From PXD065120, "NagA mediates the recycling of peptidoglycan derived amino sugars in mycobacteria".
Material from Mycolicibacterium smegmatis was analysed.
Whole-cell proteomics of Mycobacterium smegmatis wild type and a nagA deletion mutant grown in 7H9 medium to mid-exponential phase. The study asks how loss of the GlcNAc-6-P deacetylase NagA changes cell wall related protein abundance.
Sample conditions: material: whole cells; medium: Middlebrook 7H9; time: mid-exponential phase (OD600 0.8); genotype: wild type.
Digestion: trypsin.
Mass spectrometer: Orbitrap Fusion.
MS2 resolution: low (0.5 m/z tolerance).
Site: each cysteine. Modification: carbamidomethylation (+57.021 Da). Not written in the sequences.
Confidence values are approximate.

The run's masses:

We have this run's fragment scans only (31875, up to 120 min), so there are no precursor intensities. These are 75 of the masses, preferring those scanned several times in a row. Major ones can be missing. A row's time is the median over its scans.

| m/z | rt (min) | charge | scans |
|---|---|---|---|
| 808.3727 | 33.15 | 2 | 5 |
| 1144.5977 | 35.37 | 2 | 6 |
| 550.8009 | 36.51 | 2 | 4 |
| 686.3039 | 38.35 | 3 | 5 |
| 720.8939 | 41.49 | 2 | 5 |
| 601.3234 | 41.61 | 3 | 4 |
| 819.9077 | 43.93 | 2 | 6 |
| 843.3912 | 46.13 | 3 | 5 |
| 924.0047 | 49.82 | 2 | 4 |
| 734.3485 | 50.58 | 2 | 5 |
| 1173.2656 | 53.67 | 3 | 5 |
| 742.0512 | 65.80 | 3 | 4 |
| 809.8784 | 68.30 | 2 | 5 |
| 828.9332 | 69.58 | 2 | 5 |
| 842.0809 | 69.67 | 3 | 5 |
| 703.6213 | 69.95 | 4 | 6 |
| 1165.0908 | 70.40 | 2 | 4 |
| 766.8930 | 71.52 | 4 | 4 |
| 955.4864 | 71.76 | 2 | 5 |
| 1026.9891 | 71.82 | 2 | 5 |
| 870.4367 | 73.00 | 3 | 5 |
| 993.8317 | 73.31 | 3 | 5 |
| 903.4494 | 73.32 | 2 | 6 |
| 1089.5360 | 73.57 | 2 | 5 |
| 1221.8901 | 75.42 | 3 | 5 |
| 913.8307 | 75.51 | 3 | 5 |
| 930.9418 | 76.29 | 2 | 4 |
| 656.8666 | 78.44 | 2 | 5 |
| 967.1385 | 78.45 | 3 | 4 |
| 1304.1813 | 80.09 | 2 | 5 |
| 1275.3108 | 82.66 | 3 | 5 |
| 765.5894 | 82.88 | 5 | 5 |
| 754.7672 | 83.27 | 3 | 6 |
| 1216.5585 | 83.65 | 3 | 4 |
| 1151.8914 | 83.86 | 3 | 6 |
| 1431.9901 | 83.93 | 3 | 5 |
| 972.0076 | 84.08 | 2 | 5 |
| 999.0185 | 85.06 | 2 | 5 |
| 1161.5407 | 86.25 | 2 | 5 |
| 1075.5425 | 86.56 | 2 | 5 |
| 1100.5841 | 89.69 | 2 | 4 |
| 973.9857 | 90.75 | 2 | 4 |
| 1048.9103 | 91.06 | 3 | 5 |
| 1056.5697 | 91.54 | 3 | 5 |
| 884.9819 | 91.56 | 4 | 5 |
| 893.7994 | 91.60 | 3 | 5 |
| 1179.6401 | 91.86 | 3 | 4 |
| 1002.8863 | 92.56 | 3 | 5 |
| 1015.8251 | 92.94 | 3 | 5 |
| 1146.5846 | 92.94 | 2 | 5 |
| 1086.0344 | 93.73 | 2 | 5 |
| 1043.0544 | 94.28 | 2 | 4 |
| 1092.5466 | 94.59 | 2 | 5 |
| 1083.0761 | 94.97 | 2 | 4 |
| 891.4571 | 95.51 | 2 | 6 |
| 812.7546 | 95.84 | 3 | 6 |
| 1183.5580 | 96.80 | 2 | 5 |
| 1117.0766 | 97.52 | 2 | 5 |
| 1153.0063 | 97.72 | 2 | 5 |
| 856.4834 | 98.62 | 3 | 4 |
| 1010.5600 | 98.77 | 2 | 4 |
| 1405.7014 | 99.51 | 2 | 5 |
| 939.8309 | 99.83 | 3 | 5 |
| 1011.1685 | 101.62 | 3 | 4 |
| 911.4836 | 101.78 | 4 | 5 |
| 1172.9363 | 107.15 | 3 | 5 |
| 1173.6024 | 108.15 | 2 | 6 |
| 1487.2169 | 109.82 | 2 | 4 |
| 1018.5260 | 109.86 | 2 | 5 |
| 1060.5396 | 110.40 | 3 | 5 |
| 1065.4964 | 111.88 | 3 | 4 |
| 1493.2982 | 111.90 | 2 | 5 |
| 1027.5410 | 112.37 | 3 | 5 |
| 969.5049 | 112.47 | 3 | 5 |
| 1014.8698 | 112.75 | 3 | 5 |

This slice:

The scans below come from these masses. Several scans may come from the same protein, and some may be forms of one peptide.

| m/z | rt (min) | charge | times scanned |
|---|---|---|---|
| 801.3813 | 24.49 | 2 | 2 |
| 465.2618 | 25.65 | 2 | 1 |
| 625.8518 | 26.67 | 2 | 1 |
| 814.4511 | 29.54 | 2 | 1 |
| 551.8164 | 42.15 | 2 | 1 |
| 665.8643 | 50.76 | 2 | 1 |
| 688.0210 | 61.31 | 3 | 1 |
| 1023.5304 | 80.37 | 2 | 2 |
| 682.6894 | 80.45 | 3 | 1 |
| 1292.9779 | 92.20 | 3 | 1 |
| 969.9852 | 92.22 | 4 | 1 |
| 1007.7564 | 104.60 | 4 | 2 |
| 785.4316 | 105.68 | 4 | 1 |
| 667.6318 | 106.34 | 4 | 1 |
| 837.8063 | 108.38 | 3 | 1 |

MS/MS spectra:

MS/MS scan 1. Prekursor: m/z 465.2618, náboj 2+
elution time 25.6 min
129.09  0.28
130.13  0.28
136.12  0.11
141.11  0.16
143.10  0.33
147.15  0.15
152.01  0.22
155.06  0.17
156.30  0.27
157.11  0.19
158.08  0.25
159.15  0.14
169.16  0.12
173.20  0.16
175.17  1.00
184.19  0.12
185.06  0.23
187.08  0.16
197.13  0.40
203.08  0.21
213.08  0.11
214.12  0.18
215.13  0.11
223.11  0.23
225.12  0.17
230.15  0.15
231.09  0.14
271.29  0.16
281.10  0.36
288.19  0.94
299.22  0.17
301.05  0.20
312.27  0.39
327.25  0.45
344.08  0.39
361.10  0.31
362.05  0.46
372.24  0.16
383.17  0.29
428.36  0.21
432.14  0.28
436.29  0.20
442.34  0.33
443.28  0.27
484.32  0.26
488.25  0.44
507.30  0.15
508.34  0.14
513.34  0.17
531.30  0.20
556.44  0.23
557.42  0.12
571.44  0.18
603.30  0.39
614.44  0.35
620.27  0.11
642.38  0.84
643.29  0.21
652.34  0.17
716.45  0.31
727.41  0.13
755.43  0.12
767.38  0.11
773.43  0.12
Explained peaks: 175.17 is y(1) +R; 488.25 is y(4) +VDV; 716.45 is y(6) +DL; 773.43 is y(7) +G; 214.12 is b(2) +RG; 442.34 is b(4) +DL; 755.43 is b(7) +VDV; 372.24 is y(3)-NH3; 197.13 is b(2)-NH3; 312.27 is b(3)-NH3; 129.09 is a(1)
Rank 1: RGDLVDVR
P(correct): 0.65
Alternative assignments: something else, 0.35
From: 2-chlorobenzoate 1,2-dioxygenase (MSMEI_1867, I7G6Q8), if the peptide is right

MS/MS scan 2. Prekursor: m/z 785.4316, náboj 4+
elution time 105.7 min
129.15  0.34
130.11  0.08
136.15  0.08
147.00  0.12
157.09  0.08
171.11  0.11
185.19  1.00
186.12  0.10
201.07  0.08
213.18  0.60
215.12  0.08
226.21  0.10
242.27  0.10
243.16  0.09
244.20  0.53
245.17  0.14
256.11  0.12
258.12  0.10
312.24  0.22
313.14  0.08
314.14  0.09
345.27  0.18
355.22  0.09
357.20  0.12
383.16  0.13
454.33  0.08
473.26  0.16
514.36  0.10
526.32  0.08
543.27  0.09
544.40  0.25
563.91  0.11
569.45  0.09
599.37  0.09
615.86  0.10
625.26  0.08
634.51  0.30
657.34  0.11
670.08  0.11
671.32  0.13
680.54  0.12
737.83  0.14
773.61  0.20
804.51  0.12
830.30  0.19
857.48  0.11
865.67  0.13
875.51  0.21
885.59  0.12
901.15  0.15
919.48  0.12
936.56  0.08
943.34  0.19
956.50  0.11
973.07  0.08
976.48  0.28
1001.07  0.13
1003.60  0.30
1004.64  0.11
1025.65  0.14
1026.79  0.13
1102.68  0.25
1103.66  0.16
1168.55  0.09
Explained peaks: 147.00 is y(1) +K; 244.20 is y(2) +P; 345.27 is y(3) +T; 473.26 is y(5) +GA; 544.40 is y(6) +A; 657.34 is y(7) +L; 804.51 is y(8) +F; 875.51 is y(9) +A; 1003.60 is y(10) +Q; 1102.68 is y(11) +V; 615.86 is y(12)++ +K; 680.54 is y(13)++ +E; 830.30 is y(16)++ +LAD; 865.67 is y(17)++ +A; 901.15 is y(18)++ +A; 1001.07 is y(20)++ +EA; 976.48 is y(30)+++; 213.18 is b(2) +IV; 312.24 is b(3) +V; 383.16 is b(4) +A; 454.33 is b(5) +A; 569.45 is b(6) +D; 1025.65 is b(11); 634.51 is b(13)++ +LE; 670.08 is b(14)++ +A; 129.15 is y(1)-H2O; 226.21 is y(2)-H2O; 526.32 is y(6)-H2O; 185.19 is a(2); 857.48 is y(9)-H2O or y(26)+++; 936.56 is y(19)++ or b(10)-H2O; 1004.64 is y(10) 13C; 1103.66 is y(11) 13C
Rank 1: IVVAADADKAALEAAALADEKVQAFLAGATPK
P(correct): 0.99
From: Leucine--tRNA ligase (leuS, A0R7H5)

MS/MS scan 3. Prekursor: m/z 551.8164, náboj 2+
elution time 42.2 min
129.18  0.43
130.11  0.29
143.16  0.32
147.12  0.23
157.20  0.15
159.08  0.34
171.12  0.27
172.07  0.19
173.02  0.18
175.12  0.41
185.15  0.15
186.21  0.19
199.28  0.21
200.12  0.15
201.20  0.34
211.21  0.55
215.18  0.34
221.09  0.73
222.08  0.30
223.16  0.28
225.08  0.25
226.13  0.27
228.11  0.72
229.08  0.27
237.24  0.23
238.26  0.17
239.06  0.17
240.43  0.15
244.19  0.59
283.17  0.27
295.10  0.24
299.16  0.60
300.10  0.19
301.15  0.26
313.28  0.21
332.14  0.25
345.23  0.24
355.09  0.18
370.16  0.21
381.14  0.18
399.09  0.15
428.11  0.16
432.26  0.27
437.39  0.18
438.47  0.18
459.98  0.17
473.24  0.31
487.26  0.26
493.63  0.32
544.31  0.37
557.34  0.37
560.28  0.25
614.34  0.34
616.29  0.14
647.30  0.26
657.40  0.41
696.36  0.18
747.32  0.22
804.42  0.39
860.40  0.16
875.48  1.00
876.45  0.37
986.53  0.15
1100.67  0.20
Against scan 2, this peptide measures about 2036.08 Da lighter. Shared peaks include that scan's y(1), y(2), y(3), y(5), y(6), y(7), y(8) and y(9).
Explained peaks: 147.12 is y(1) +K; 244.19 is y(2) +P; 345.23 is y(3) +T; 473.24 is y(5) +GA; 237.24 is y(5)++; 544.31 is y(6) +A; 657.40 is y(7) +L; 804.42 is y(8) +F; 875.48 is y(9) +A; 228.11 is b(2) +VQ; 299.16 is b(3) +A; 129.18 is y(1)-H2O; 226.13 is y(2)-H2O; 986.53 is y(10)-NH3; 876.45 is y(9) 13C
Rank 1: VQAFLAGATPK
P(correct): 0.99
From: Leucine--tRNA ligase (leuS, A0R7H5)

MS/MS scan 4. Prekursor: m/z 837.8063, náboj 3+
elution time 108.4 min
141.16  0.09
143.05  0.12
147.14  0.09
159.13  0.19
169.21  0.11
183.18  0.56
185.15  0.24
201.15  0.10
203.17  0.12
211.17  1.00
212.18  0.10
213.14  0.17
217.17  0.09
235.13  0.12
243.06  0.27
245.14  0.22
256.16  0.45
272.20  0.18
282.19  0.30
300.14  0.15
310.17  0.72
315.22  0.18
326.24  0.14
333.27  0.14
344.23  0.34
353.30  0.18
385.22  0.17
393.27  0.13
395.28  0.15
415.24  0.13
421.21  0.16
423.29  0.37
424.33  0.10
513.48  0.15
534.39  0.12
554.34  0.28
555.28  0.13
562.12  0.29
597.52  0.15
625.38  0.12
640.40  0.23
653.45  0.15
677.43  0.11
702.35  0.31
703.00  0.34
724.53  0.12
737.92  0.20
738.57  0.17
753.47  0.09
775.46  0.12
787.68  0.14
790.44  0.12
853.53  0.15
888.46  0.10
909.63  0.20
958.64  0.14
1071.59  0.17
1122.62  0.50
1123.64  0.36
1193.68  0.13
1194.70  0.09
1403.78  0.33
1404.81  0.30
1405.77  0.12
Explained peaks: 147.14 is y(1) +K; 333.27 is y(2) +W; 775.46 is y(6); 888.46 is y(7) +L; 513.48 is y(8)++ +H; 1122.62 is y(9) +P; 1193.68 is y(10) +A; 597.52 is y(10)++; 1403.78 is y(12) +PL; 702.35 is y(12)++; 737.92 is y(13)++ +A; 787.68 is y(14)++ +V; 909.63 is y(16)++ +LM; 143.05 is b(2) +AA; 256.16 is b(3) +I; 385.22 is b(4) +E; 315.22 is y(2)-H2O; 159.13 is imm(W); 1123.64 is y(9) 13C; 1194.70 is y(10) 13C; 1404.81 is y(12) 13C
Rank 1: AAIEPLVLMVAPLAPHLAEELWK
P(correct): 0.99
From: Leucine--tRNA ligase (leuS, A0R7H5)

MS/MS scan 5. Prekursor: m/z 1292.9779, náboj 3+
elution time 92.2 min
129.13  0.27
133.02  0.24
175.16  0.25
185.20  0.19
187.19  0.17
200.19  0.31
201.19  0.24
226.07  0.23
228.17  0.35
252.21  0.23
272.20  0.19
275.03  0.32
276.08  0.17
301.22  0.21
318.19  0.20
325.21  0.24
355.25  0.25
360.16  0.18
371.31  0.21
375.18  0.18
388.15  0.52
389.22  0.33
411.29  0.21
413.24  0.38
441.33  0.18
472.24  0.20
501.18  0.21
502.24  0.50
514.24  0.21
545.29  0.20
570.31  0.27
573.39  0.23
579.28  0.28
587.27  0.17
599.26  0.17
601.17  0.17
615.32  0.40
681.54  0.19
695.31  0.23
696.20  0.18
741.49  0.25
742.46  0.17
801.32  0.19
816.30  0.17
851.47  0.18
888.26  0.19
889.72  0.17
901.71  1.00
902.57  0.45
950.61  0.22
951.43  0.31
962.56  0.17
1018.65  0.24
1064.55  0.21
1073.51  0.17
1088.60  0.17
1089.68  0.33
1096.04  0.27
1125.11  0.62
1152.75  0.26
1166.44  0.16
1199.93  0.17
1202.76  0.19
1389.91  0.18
Explained peaks: 318.19 is y(3) +NGK; 545.29 is y(5) +QV; 741.49 is y(7) +PV; 371.31 is y(7)++; 888.26 is y(8) +F; 579.28 is b(5); 951.43 is b(9); 1088.60 is b(10) +H; 573.39 is b(11)++ +G; 695.31 is b(13)++ +PF; 901.71 is b(17)++; 187.19 is y(2)-NH3; 301.22 is y(3)-NH3; 252.21 is b(2)-H2O; 129.13 is a(1) or y(1)-H2O
Rank 1: RLGHDTSLAHGPFPEADPQYLVEDTIEFPVQVNGK
P(correct): 0.90
From: Leucine--tRNA ligase (leuS, A0R7H5)

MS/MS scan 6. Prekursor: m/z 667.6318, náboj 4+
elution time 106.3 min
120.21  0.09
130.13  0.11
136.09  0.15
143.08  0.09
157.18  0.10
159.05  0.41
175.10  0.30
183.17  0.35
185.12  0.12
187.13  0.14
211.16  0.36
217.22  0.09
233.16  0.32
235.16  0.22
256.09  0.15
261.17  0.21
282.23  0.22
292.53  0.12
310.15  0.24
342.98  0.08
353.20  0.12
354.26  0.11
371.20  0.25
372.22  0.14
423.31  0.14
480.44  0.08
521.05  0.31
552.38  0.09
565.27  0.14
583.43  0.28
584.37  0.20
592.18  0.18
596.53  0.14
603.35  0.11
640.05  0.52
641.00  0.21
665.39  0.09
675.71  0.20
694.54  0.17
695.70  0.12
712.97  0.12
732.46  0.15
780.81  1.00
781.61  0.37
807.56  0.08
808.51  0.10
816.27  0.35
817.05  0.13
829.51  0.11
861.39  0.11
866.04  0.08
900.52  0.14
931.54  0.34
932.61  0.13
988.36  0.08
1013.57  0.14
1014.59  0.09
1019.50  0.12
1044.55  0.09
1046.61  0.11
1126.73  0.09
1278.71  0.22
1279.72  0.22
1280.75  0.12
Compared with scan 4, this peptide measures about 156.10 Da heavier. Shared peaks include scan 4's b(2) and b(3). Moved by the same mass, divided by the ion's charge: that scan's y(6) to 931.54 (y(7) here), y(7) to 1044.55 (y(8) here), y(9) to 1278.71 (y(10) here), y(12)++ to 780.81 (y(13)++ here), y(13)++ to 816.27 (y(14)++ here).
Explained peaks: 175.10 is y(1) +R; 931.54 is y(7); 1044.55 is y(8) +L; 1278.71 is y(10) +PH; 640.05 is y(10)++; 780.81 is y(13)++ +PLA; 521.05 is y(13)+++; 816.27 is y(14)++ +A; 143.08 is b(2) +AA; 256.09 is b(3) +I; 694.54 is b(7); 807.56 is b(8) +L; 603.35 is b(12)++; 157.18 is y(1)-H2O; 159.05 is imm(W); 932.61 is y(7) 13C; 1279.72 is y(10) 13C
Rank 1: AAIEPLVLMVAPLAPHLAEELWKR
P(correct): 0.99
From: Leucine--tRNA ligase (leuS, A0R7H5)

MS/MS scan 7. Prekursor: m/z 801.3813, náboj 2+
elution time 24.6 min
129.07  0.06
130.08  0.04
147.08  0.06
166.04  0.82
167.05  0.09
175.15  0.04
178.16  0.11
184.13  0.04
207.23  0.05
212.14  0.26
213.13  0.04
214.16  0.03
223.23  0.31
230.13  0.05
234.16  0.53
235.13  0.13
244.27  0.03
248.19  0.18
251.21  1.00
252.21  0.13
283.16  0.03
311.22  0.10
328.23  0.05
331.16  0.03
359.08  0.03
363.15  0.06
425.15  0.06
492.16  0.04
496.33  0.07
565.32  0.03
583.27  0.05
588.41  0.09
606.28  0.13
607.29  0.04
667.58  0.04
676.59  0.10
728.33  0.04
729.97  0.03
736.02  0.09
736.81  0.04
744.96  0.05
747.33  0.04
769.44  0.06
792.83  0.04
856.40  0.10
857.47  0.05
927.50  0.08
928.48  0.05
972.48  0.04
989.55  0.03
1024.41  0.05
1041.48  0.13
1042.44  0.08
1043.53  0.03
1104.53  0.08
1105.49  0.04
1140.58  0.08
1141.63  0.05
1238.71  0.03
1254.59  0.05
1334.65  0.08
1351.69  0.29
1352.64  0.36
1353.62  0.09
Explained peaks: 147.08 is y(1) +K; 248.19 is y(2) +T; 363.15 is y(3) +D; 492.16 is y(4) +E; 606.28 is y(5) +N; 769.44 is y(6) +Y; 856.40 is y(7) +S; 927.50 is y(8) +A; 1041.48 is y(9) +N; 1140.58 is y(10) +V; 1254.59 is y(11) +N; 1351.69 is y(12) +P; 676.59 is y(12)++; 744.96 is y(13)++ +H; 251.21 is b(2) +IH; 129.07 is y(1)-H2O; 230.13 is y(2)-H2O; 1024.41 is y(9)-NH3; 1334.65 is y(12)-NH3; 736.02 is y(13)-H2O++; 223.23 is a(2); 607.29 is y(5) 13C; 857.47 is y(7) 13C; 928.48 is y(8) 13C; 1042.44 is y(9) 13C; 1141.63 is y(10) 13C
Rank 1: IHPNVNASYNEDTK
P(correct): 0.99
From: Dihydrolipoamide acetyltransferase component of pyruvate dehydrogenase complex (sucB, I7GD73)

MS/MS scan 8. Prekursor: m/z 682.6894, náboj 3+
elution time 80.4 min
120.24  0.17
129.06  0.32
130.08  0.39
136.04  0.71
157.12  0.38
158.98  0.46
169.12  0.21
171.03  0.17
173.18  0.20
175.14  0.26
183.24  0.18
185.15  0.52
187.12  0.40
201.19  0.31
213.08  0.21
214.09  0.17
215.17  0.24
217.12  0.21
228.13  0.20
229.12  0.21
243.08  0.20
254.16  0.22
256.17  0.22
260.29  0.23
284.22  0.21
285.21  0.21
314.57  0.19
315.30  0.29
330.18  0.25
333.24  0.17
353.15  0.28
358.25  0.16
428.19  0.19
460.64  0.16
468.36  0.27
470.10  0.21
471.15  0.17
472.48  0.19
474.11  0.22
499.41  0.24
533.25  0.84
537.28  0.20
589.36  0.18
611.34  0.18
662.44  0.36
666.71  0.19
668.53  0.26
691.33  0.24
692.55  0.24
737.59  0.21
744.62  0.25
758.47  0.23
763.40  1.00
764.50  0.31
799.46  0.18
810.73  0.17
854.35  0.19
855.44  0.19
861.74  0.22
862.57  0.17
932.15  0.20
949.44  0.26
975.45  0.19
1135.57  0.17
Explained peaks: 175.14 is y(1) +R; 533.25 is y(5); 662.44 is y(6) +E; 763.40 is y(7) +T; 949.44 is y(9) +SV; 1135.57 is y(11) +GE; 185.15 is b(2) +AI; 499.41 is b(5) +SVQ; 358.25 is y(3)-NH3; 254.16 is b(3)-H2O; 353.15 is b(4)-H2O; 157.12 is a(2) or y(1)-H2O; 764.50 is y(7) 13C
Rank 1: AISVQMPALGESVTEGTVTR
P(correct): 0.90
From: Dihydrolipoamide acetyltransferase component of pyruvate dehydrogenase complex (sucB, I7GD73)

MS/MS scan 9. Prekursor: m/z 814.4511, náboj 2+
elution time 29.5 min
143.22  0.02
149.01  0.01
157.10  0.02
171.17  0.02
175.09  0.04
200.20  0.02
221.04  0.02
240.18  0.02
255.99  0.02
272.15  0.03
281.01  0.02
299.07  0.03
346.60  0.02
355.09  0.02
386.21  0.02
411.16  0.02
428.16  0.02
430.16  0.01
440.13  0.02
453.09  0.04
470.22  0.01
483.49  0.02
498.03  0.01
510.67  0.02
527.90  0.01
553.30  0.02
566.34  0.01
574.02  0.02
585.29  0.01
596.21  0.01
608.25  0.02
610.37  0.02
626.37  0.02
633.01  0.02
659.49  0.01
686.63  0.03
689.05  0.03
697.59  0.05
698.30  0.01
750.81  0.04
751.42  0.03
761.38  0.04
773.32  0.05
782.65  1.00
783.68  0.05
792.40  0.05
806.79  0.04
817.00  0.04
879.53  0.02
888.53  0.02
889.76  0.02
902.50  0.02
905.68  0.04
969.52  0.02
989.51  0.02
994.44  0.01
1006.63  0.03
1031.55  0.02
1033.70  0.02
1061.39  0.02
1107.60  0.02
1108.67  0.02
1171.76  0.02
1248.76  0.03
Explained peaks: 175.09 is y(1) +R; 272.15 is y(2) +P; 626.37 is y(5) +VVR; 773.32 is y(6) +M(ox); 969.52 is y(8) +PV; 299.07 is b(3) +VAQ; 157.10 is y(1)-H2O; 411.16 is y(3)-NH3; 440.13 is b(5)-NH3
Rank 1: VAQSATTPVM(ox)VVRPR
P(correct): 0.90
From: Universal stress protein MSMEG_3950/MSMEI_3859 (MSMEG_3950, A0QZA1)

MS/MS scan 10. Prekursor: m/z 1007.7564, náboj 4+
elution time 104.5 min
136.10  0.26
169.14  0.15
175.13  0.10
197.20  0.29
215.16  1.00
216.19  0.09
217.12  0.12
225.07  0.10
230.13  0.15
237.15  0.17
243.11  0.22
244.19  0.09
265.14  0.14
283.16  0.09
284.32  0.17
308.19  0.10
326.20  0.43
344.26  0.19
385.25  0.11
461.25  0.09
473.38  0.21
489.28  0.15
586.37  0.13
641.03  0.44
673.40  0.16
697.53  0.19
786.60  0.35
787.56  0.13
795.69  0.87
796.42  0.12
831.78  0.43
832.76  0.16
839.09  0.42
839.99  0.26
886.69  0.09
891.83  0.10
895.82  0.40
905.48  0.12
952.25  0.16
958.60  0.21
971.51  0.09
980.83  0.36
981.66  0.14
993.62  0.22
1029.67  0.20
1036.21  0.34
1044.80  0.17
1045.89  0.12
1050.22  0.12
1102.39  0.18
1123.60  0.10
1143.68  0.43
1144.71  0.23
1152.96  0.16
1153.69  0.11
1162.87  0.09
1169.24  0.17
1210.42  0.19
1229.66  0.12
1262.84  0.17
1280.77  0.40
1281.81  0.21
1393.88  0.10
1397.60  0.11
Explained peaks: 175.13 is y(1) +R; 473.38 is y(5); 586.37 is y(6) +L; 673.40 is y(7) +S; 786.60 is y(8) +L; 958.60 is y(10) +GD; 1029.67 is y(11) +A; 1143.68 is y(12) +N; 1280.77 is y(13) +H; 641.03 is y(13)++; 1393.88 is y(14) +I; 697.53 is y(14)++; 795.69 is y(16)++ +PV; 839.09 is y(17)++ +S; 895.82 is y(18)++ +L; 952.25 is y(19)++ +L; 980.83 is y(20)++ +G; 1044.80 is y(21)++ +Q; 1102.39 is y(22)++ +D; 1152.96 is y(23)++ +T; 1210.42 is y(24)++ +D; 1397.60 is y(28)++; 243.11 is b(2) +EI; 344.26 is b(3) +T; 326.20 is b(3)-H2O; 489.28 is b(4)-H2O; 215.16 is a(2); 136.10 is imm(Y); 787.56 is y(8) 13C; 1144.71 is y(12) 13C; 1281.81 is y(13) 13C
Rank 1: EITYYDAEHLGFAVDTDQGLLSPVIHNAGDLSLGGLAR
P(correct): 0.99
From: Dihydrolipoamide acetyltransferase component of pyruvate dehydrogenase complex (sucB, I7GD73)

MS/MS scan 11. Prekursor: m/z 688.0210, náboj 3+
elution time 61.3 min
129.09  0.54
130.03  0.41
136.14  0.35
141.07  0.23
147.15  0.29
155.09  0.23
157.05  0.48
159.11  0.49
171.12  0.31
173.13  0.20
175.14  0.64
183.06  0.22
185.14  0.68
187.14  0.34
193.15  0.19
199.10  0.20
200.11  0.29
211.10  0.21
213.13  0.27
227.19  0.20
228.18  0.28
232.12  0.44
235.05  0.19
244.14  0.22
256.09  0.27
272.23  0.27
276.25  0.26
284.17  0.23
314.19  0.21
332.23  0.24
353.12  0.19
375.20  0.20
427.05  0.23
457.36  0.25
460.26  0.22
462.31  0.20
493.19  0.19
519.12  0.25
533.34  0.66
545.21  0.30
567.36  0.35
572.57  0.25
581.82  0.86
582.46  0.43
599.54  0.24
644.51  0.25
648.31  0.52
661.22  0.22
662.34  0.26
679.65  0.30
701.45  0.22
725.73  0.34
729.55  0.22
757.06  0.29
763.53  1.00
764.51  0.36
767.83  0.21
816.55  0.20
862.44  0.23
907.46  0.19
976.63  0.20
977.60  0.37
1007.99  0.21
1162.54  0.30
Relative to scan 8, the neutral mass is about 15.99 Da heavier. Shared peaks include scan 8's b(2), y(1), y(5), y(6) and y(7).
Explained peaks: 175.14 is y(1) +R; 276.25 is y(2) +T; 375.20 is y(3) +V; 533.34 is y(5) +GT; 662.34 is y(6) +E; 763.53 is y(7) +T; 862.44 is y(8) +V; 185.14 is b(2) +AI; 272.23 is b(3) +S; 493.19 is b(10)++; 244.14 is a(3); 157.05 is a(2) or y(1)-H2O; 764.51 is y(7) 13C
Rank 1: AISVQM(ox)PALGESVTEGTVTR
P(correct): 0.90
From: Dihydrolipoamide acetyltransferase component of pyruvate dehydrogenase complex (sucB, I7GD73)

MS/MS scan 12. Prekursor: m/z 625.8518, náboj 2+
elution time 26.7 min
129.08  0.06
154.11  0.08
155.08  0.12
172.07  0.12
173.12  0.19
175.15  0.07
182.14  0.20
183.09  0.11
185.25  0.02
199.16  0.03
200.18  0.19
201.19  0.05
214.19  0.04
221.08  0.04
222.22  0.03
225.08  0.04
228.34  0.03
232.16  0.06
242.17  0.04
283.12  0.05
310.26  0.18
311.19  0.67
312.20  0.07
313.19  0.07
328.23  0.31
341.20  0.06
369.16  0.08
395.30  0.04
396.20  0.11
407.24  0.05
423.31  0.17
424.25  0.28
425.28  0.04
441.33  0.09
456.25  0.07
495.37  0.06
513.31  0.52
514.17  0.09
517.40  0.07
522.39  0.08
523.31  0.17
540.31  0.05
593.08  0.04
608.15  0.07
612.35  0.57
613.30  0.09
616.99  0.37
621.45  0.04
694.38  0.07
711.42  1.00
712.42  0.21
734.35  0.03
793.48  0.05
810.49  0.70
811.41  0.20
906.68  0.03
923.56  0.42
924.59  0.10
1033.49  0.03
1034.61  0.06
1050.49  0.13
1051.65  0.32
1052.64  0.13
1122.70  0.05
Explained peaks: 175.15 is y(1) +R; 232.16 is y(2) +G; 369.16 is y(3) +H; 456.25 is y(4) +S; 513.31 is y(5) +G; 612.35 is y(6) +V; 711.42 is y(7) +V; 810.49 is y(8) +V; 923.56 is y(9) +L; 1051.65 is y(10) +Q; 1122.70 is y(11) +A; 200.18 is b(2) +QA; 328.23 is b(3) +Q; 441.33 is b(4) +L; 540.31 is b(5) +V; 214.19 is y(2)-H2O; 495.37 is y(5)-H2O; 694.38 is y(7)-NH3; 793.48 is y(8)-NH3; 1034.61 is y(10)-NH3; 182.14 is b(2)-H2O; 310.26 is b(3)-H2O; 311.19 is b(3)-NH3; 423.31 is b(4)-H2O; 424.25 is b(4)-NH3; 522.39 is b(5)-H2O; 523.31 is b(5)-NH3; 621.45 is b(6)-H2O; 172.07 is a(2); 616.99 is p-H2O++; 425.28 is b(4)-NH3 13C; 514.17 is y(5) 13C; 613.30 is y(6) 13C; 712.42 is y(7) 13C; 811.41 is y(8) 13C; 924.59 is y(9) 13C; 1052.64 is y(10) 13C
Rank 1: QAQLVVVGSHGR
P(correct): 0.99
From: Universal stress protein MSMEG_3950/MSMEI_3859 (MSMEG_3950, A0QZA1)

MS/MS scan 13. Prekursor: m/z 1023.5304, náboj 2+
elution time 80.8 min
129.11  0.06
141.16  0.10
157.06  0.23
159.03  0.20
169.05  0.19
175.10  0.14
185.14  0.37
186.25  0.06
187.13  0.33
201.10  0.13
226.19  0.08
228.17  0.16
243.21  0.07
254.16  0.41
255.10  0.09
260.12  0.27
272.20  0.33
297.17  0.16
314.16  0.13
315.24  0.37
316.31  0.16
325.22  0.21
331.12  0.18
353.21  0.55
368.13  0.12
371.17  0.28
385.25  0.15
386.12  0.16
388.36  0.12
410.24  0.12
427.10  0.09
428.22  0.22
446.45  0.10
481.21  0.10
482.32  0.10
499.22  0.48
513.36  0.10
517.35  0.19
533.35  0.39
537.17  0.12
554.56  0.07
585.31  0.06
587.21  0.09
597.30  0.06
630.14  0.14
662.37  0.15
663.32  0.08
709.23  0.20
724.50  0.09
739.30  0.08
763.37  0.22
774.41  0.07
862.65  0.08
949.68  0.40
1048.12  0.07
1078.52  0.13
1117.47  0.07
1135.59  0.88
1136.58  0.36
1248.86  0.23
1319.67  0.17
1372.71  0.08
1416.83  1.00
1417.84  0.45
Same neutral mass as scan 8, at another charge and at about the same time. Recurring here: scan 8's b(2), b(5), y(1), y(5), y(6), y(7), y(9) and y(11).
Explained peaks: 175.10 is y(1) +R; 533.35 is y(5); 662.37 is y(6) +E; 763.37 is y(7) +T; 862.65 is y(8) +V; 949.68 is y(9) +S; 1078.52 is y(10) +E; 1135.59 is y(11) +G; 1248.86 is y(12) +L; 1319.67 is y(13) +A; 1416.83 is y(14) +P; 774.41 is y(15)++ +M; 185.14 is b(2) +AI; 272.20 is b(3) +S; 371.17 is b(4) +V; 499.22 is b(5) +Q; 630.14 is b(6) +M; 1117.47 is y(11)-H2O; 254.16 is b(3)-H2O; 353.21 is b(4)-H2O; 481.21 is b(5)-H2O; 157.06 is a(2) or y(1)-H2O; 709.23 is y(14)++ or b(7)-H2O; 663.32 is y(6) 13C; 1136.58 is y(11) 13C; 1417.84 is y(14) 13C
Rank 1: AISVQMPALGESVTEGTVTR
P(correct): 0.99
From: Dihydrolipoamide acetyltransferase component of pyruvate dehydrogenase complex (sucB, I7GD73)

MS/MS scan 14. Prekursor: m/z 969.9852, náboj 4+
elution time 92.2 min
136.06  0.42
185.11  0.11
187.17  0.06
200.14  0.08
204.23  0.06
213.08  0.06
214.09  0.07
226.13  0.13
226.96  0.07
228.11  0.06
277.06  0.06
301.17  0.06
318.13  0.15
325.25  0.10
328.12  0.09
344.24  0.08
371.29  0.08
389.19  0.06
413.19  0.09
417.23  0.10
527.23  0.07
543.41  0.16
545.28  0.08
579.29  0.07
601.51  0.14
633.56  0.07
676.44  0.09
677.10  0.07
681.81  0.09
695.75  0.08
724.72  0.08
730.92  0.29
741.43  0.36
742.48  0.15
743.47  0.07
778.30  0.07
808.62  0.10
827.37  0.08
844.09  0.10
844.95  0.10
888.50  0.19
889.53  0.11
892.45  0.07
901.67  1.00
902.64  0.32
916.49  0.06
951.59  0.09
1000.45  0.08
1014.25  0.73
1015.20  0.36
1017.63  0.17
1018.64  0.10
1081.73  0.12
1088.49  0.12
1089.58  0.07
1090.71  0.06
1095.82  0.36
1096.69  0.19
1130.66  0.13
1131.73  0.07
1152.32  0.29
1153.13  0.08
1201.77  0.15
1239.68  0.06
The same neutral mass as scan 5, at another charge and at about the same time. Recurring here: that scan's b(9), b(10), b(17)++, y(3), y(5), y(7), y(7)++ and y(8).
Explained peaks: 204.23 is y(2) +GK; 318.13 is y(3) +N; 417.23 is y(4) +V; 545.28 is y(5) +Q; 741.43 is y(7) +PV; 371.29 is y(7)++; 888.50 is y(8) +F; 1017.63 is y(9) +E; 1130.66 is y(10) +I; 579.29 is b(5); 951.59 is b(9); 1088.49 is b(10) +H; 808.62 is b(15)++; 844.09 is b(16)++ +A; 901.67 is b(17)++ +D; 601.51 is b(17)+++; 1014.25 is b(19)++ +PQ; 676.44 is b(19)+++; 730.92 is b(20)+++ +Y; 1152.32 is b(21)++ +L; 1201.77 is b(22)++ +V; 187.17 is y(2)-NH3; 301.17 is y(3)-NH3; 527.23 is y(5)-H2O; 892.45 is b(17)-H2O++; 1095.82 is b(20)++ or y(19)++; 136.06 is imm(Y); 742.48 is y(7) 13C; 889.53 is y(8) 13C; 1018.64 is y(9) 13C; 1089.58 is b(10) 13C
Rank 1: RLGHDTSLAHGPFPEADPQYLVEDTIEFPVQVNGK
P(correct): 0.99
From: Leucine--tRNA ligase (leuS, A0R7H5)

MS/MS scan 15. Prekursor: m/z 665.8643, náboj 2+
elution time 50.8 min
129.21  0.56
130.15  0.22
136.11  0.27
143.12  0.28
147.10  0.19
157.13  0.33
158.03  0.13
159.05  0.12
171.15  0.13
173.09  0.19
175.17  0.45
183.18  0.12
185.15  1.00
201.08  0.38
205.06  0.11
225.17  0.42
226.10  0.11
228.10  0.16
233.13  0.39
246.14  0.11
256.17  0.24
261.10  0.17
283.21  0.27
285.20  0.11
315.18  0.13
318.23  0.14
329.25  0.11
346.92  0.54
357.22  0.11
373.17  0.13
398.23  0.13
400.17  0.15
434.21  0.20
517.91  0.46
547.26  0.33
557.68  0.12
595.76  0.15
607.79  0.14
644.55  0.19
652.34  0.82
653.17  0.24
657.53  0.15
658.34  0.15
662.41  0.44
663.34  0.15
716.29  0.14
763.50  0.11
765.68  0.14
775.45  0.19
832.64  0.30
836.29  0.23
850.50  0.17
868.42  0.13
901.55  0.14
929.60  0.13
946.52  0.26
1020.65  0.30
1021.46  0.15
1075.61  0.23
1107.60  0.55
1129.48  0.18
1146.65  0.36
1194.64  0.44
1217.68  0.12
Explained peaks: 147.10 is y(1) +K; 246.14 is y(2) +V; 434.21 is y(4) +ST; 547.26 is y(5) +L; 662.41 is y(6) +D; 775.45 is y(7) +I; 832.64 is y(8) +G; 946.52 is y(9) +N; 1075.61 is y(10) +E; 1146.65 is y(11) +A; 1217.68 is y(12) +A; 185.15 is b(2) +LA; 256.17 is b(3) +A; 129.21 is y(1)-H2O; 329.25 is y(3)-H2O; 652.34 is b(7)-NH3; 157.13 is a(2); 357.22 is a(4); 228.10 is a(3) or y(2)-H2O; 653.17 is b(7)-NH3 13C; 663.34 is y(6) 13C
Rank 1: LAAENGIDLSTVK
P(correct): 0.99
From: Dihydrolipoamide acetyltransferase component of pyruvate dehydrogenase complex (sucB, I7GD73)

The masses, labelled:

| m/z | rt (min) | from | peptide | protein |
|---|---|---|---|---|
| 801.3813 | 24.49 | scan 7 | IHPNVNASYNEDTK | sucB |
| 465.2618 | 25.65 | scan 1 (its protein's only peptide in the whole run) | RGDLVDVR (uncertain) | 2-chlorobenzoate 1,2-dioxygenase (I7G6Q8), if the peptide is right (rests on one peptide) |
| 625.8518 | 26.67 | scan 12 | QAQLVVVGSHGR | MSMEG_3950 |
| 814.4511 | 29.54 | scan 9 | VAQSATTPVM(ox)VVRPR | MSMEG_3950 |
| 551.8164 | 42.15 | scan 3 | VQAFLAGATPK | leuS |
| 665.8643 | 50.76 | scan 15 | LAAENGIDLSTVK | sucB |
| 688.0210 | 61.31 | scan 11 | AISVQM(ox)PALGESVTEGTVTR | sucB |
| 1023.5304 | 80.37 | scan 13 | AISVQMPALGESVTEGTVTR | sucB |
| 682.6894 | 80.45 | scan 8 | AISVQMPALGESVTEGTVTR | sucB |
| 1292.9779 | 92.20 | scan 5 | RLGHDTSLAHGPFPEADPQYLVEDTIEFPVQVNGK | leuS |
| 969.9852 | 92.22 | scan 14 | RLGHDTSLAHGPFPEADPQYLVEDTIEFPVQVNGK | leuS |
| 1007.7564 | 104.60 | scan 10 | EITYYDAEHLGFAVDTDQGLLSPVIHNAGDLSLGGLAR | sucB |
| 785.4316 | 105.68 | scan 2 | IVVAADADKAALEAAALADEKVQAFLAGATPK | leuS |
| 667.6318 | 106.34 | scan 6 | AAIEPLVLMVAPLAPHLAEELWKR | leuS |
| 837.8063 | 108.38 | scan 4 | AAIEPLVLMVAPLAPHLAEELWK | leuS |

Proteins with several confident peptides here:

- Scans 2, 3, 4, 5, 6 and 14: 5 peptides of Leucine--tRNA ligase (leuS, A0R7H5). These scans cover residues 846-903 and 908-939 of its 953 residues.
- Scans 7, 8, 10, 11, 13 and 15: 4 peptides of Dihydrolipoamide acetyltransferase component of pyruvate dehydrogenase complex (sucB, I7GD73). These scans cover residues 2-21, 281-293 and 420-471 of its 585 residues.
- Scans 9 and 12: 2 peptides of Universal stress protein MSMEG_3950/MSMEI_3859 (MSMEG_3950, A0QZA1). These scans cover residues 254-265 and 280-294 of its 294 residues.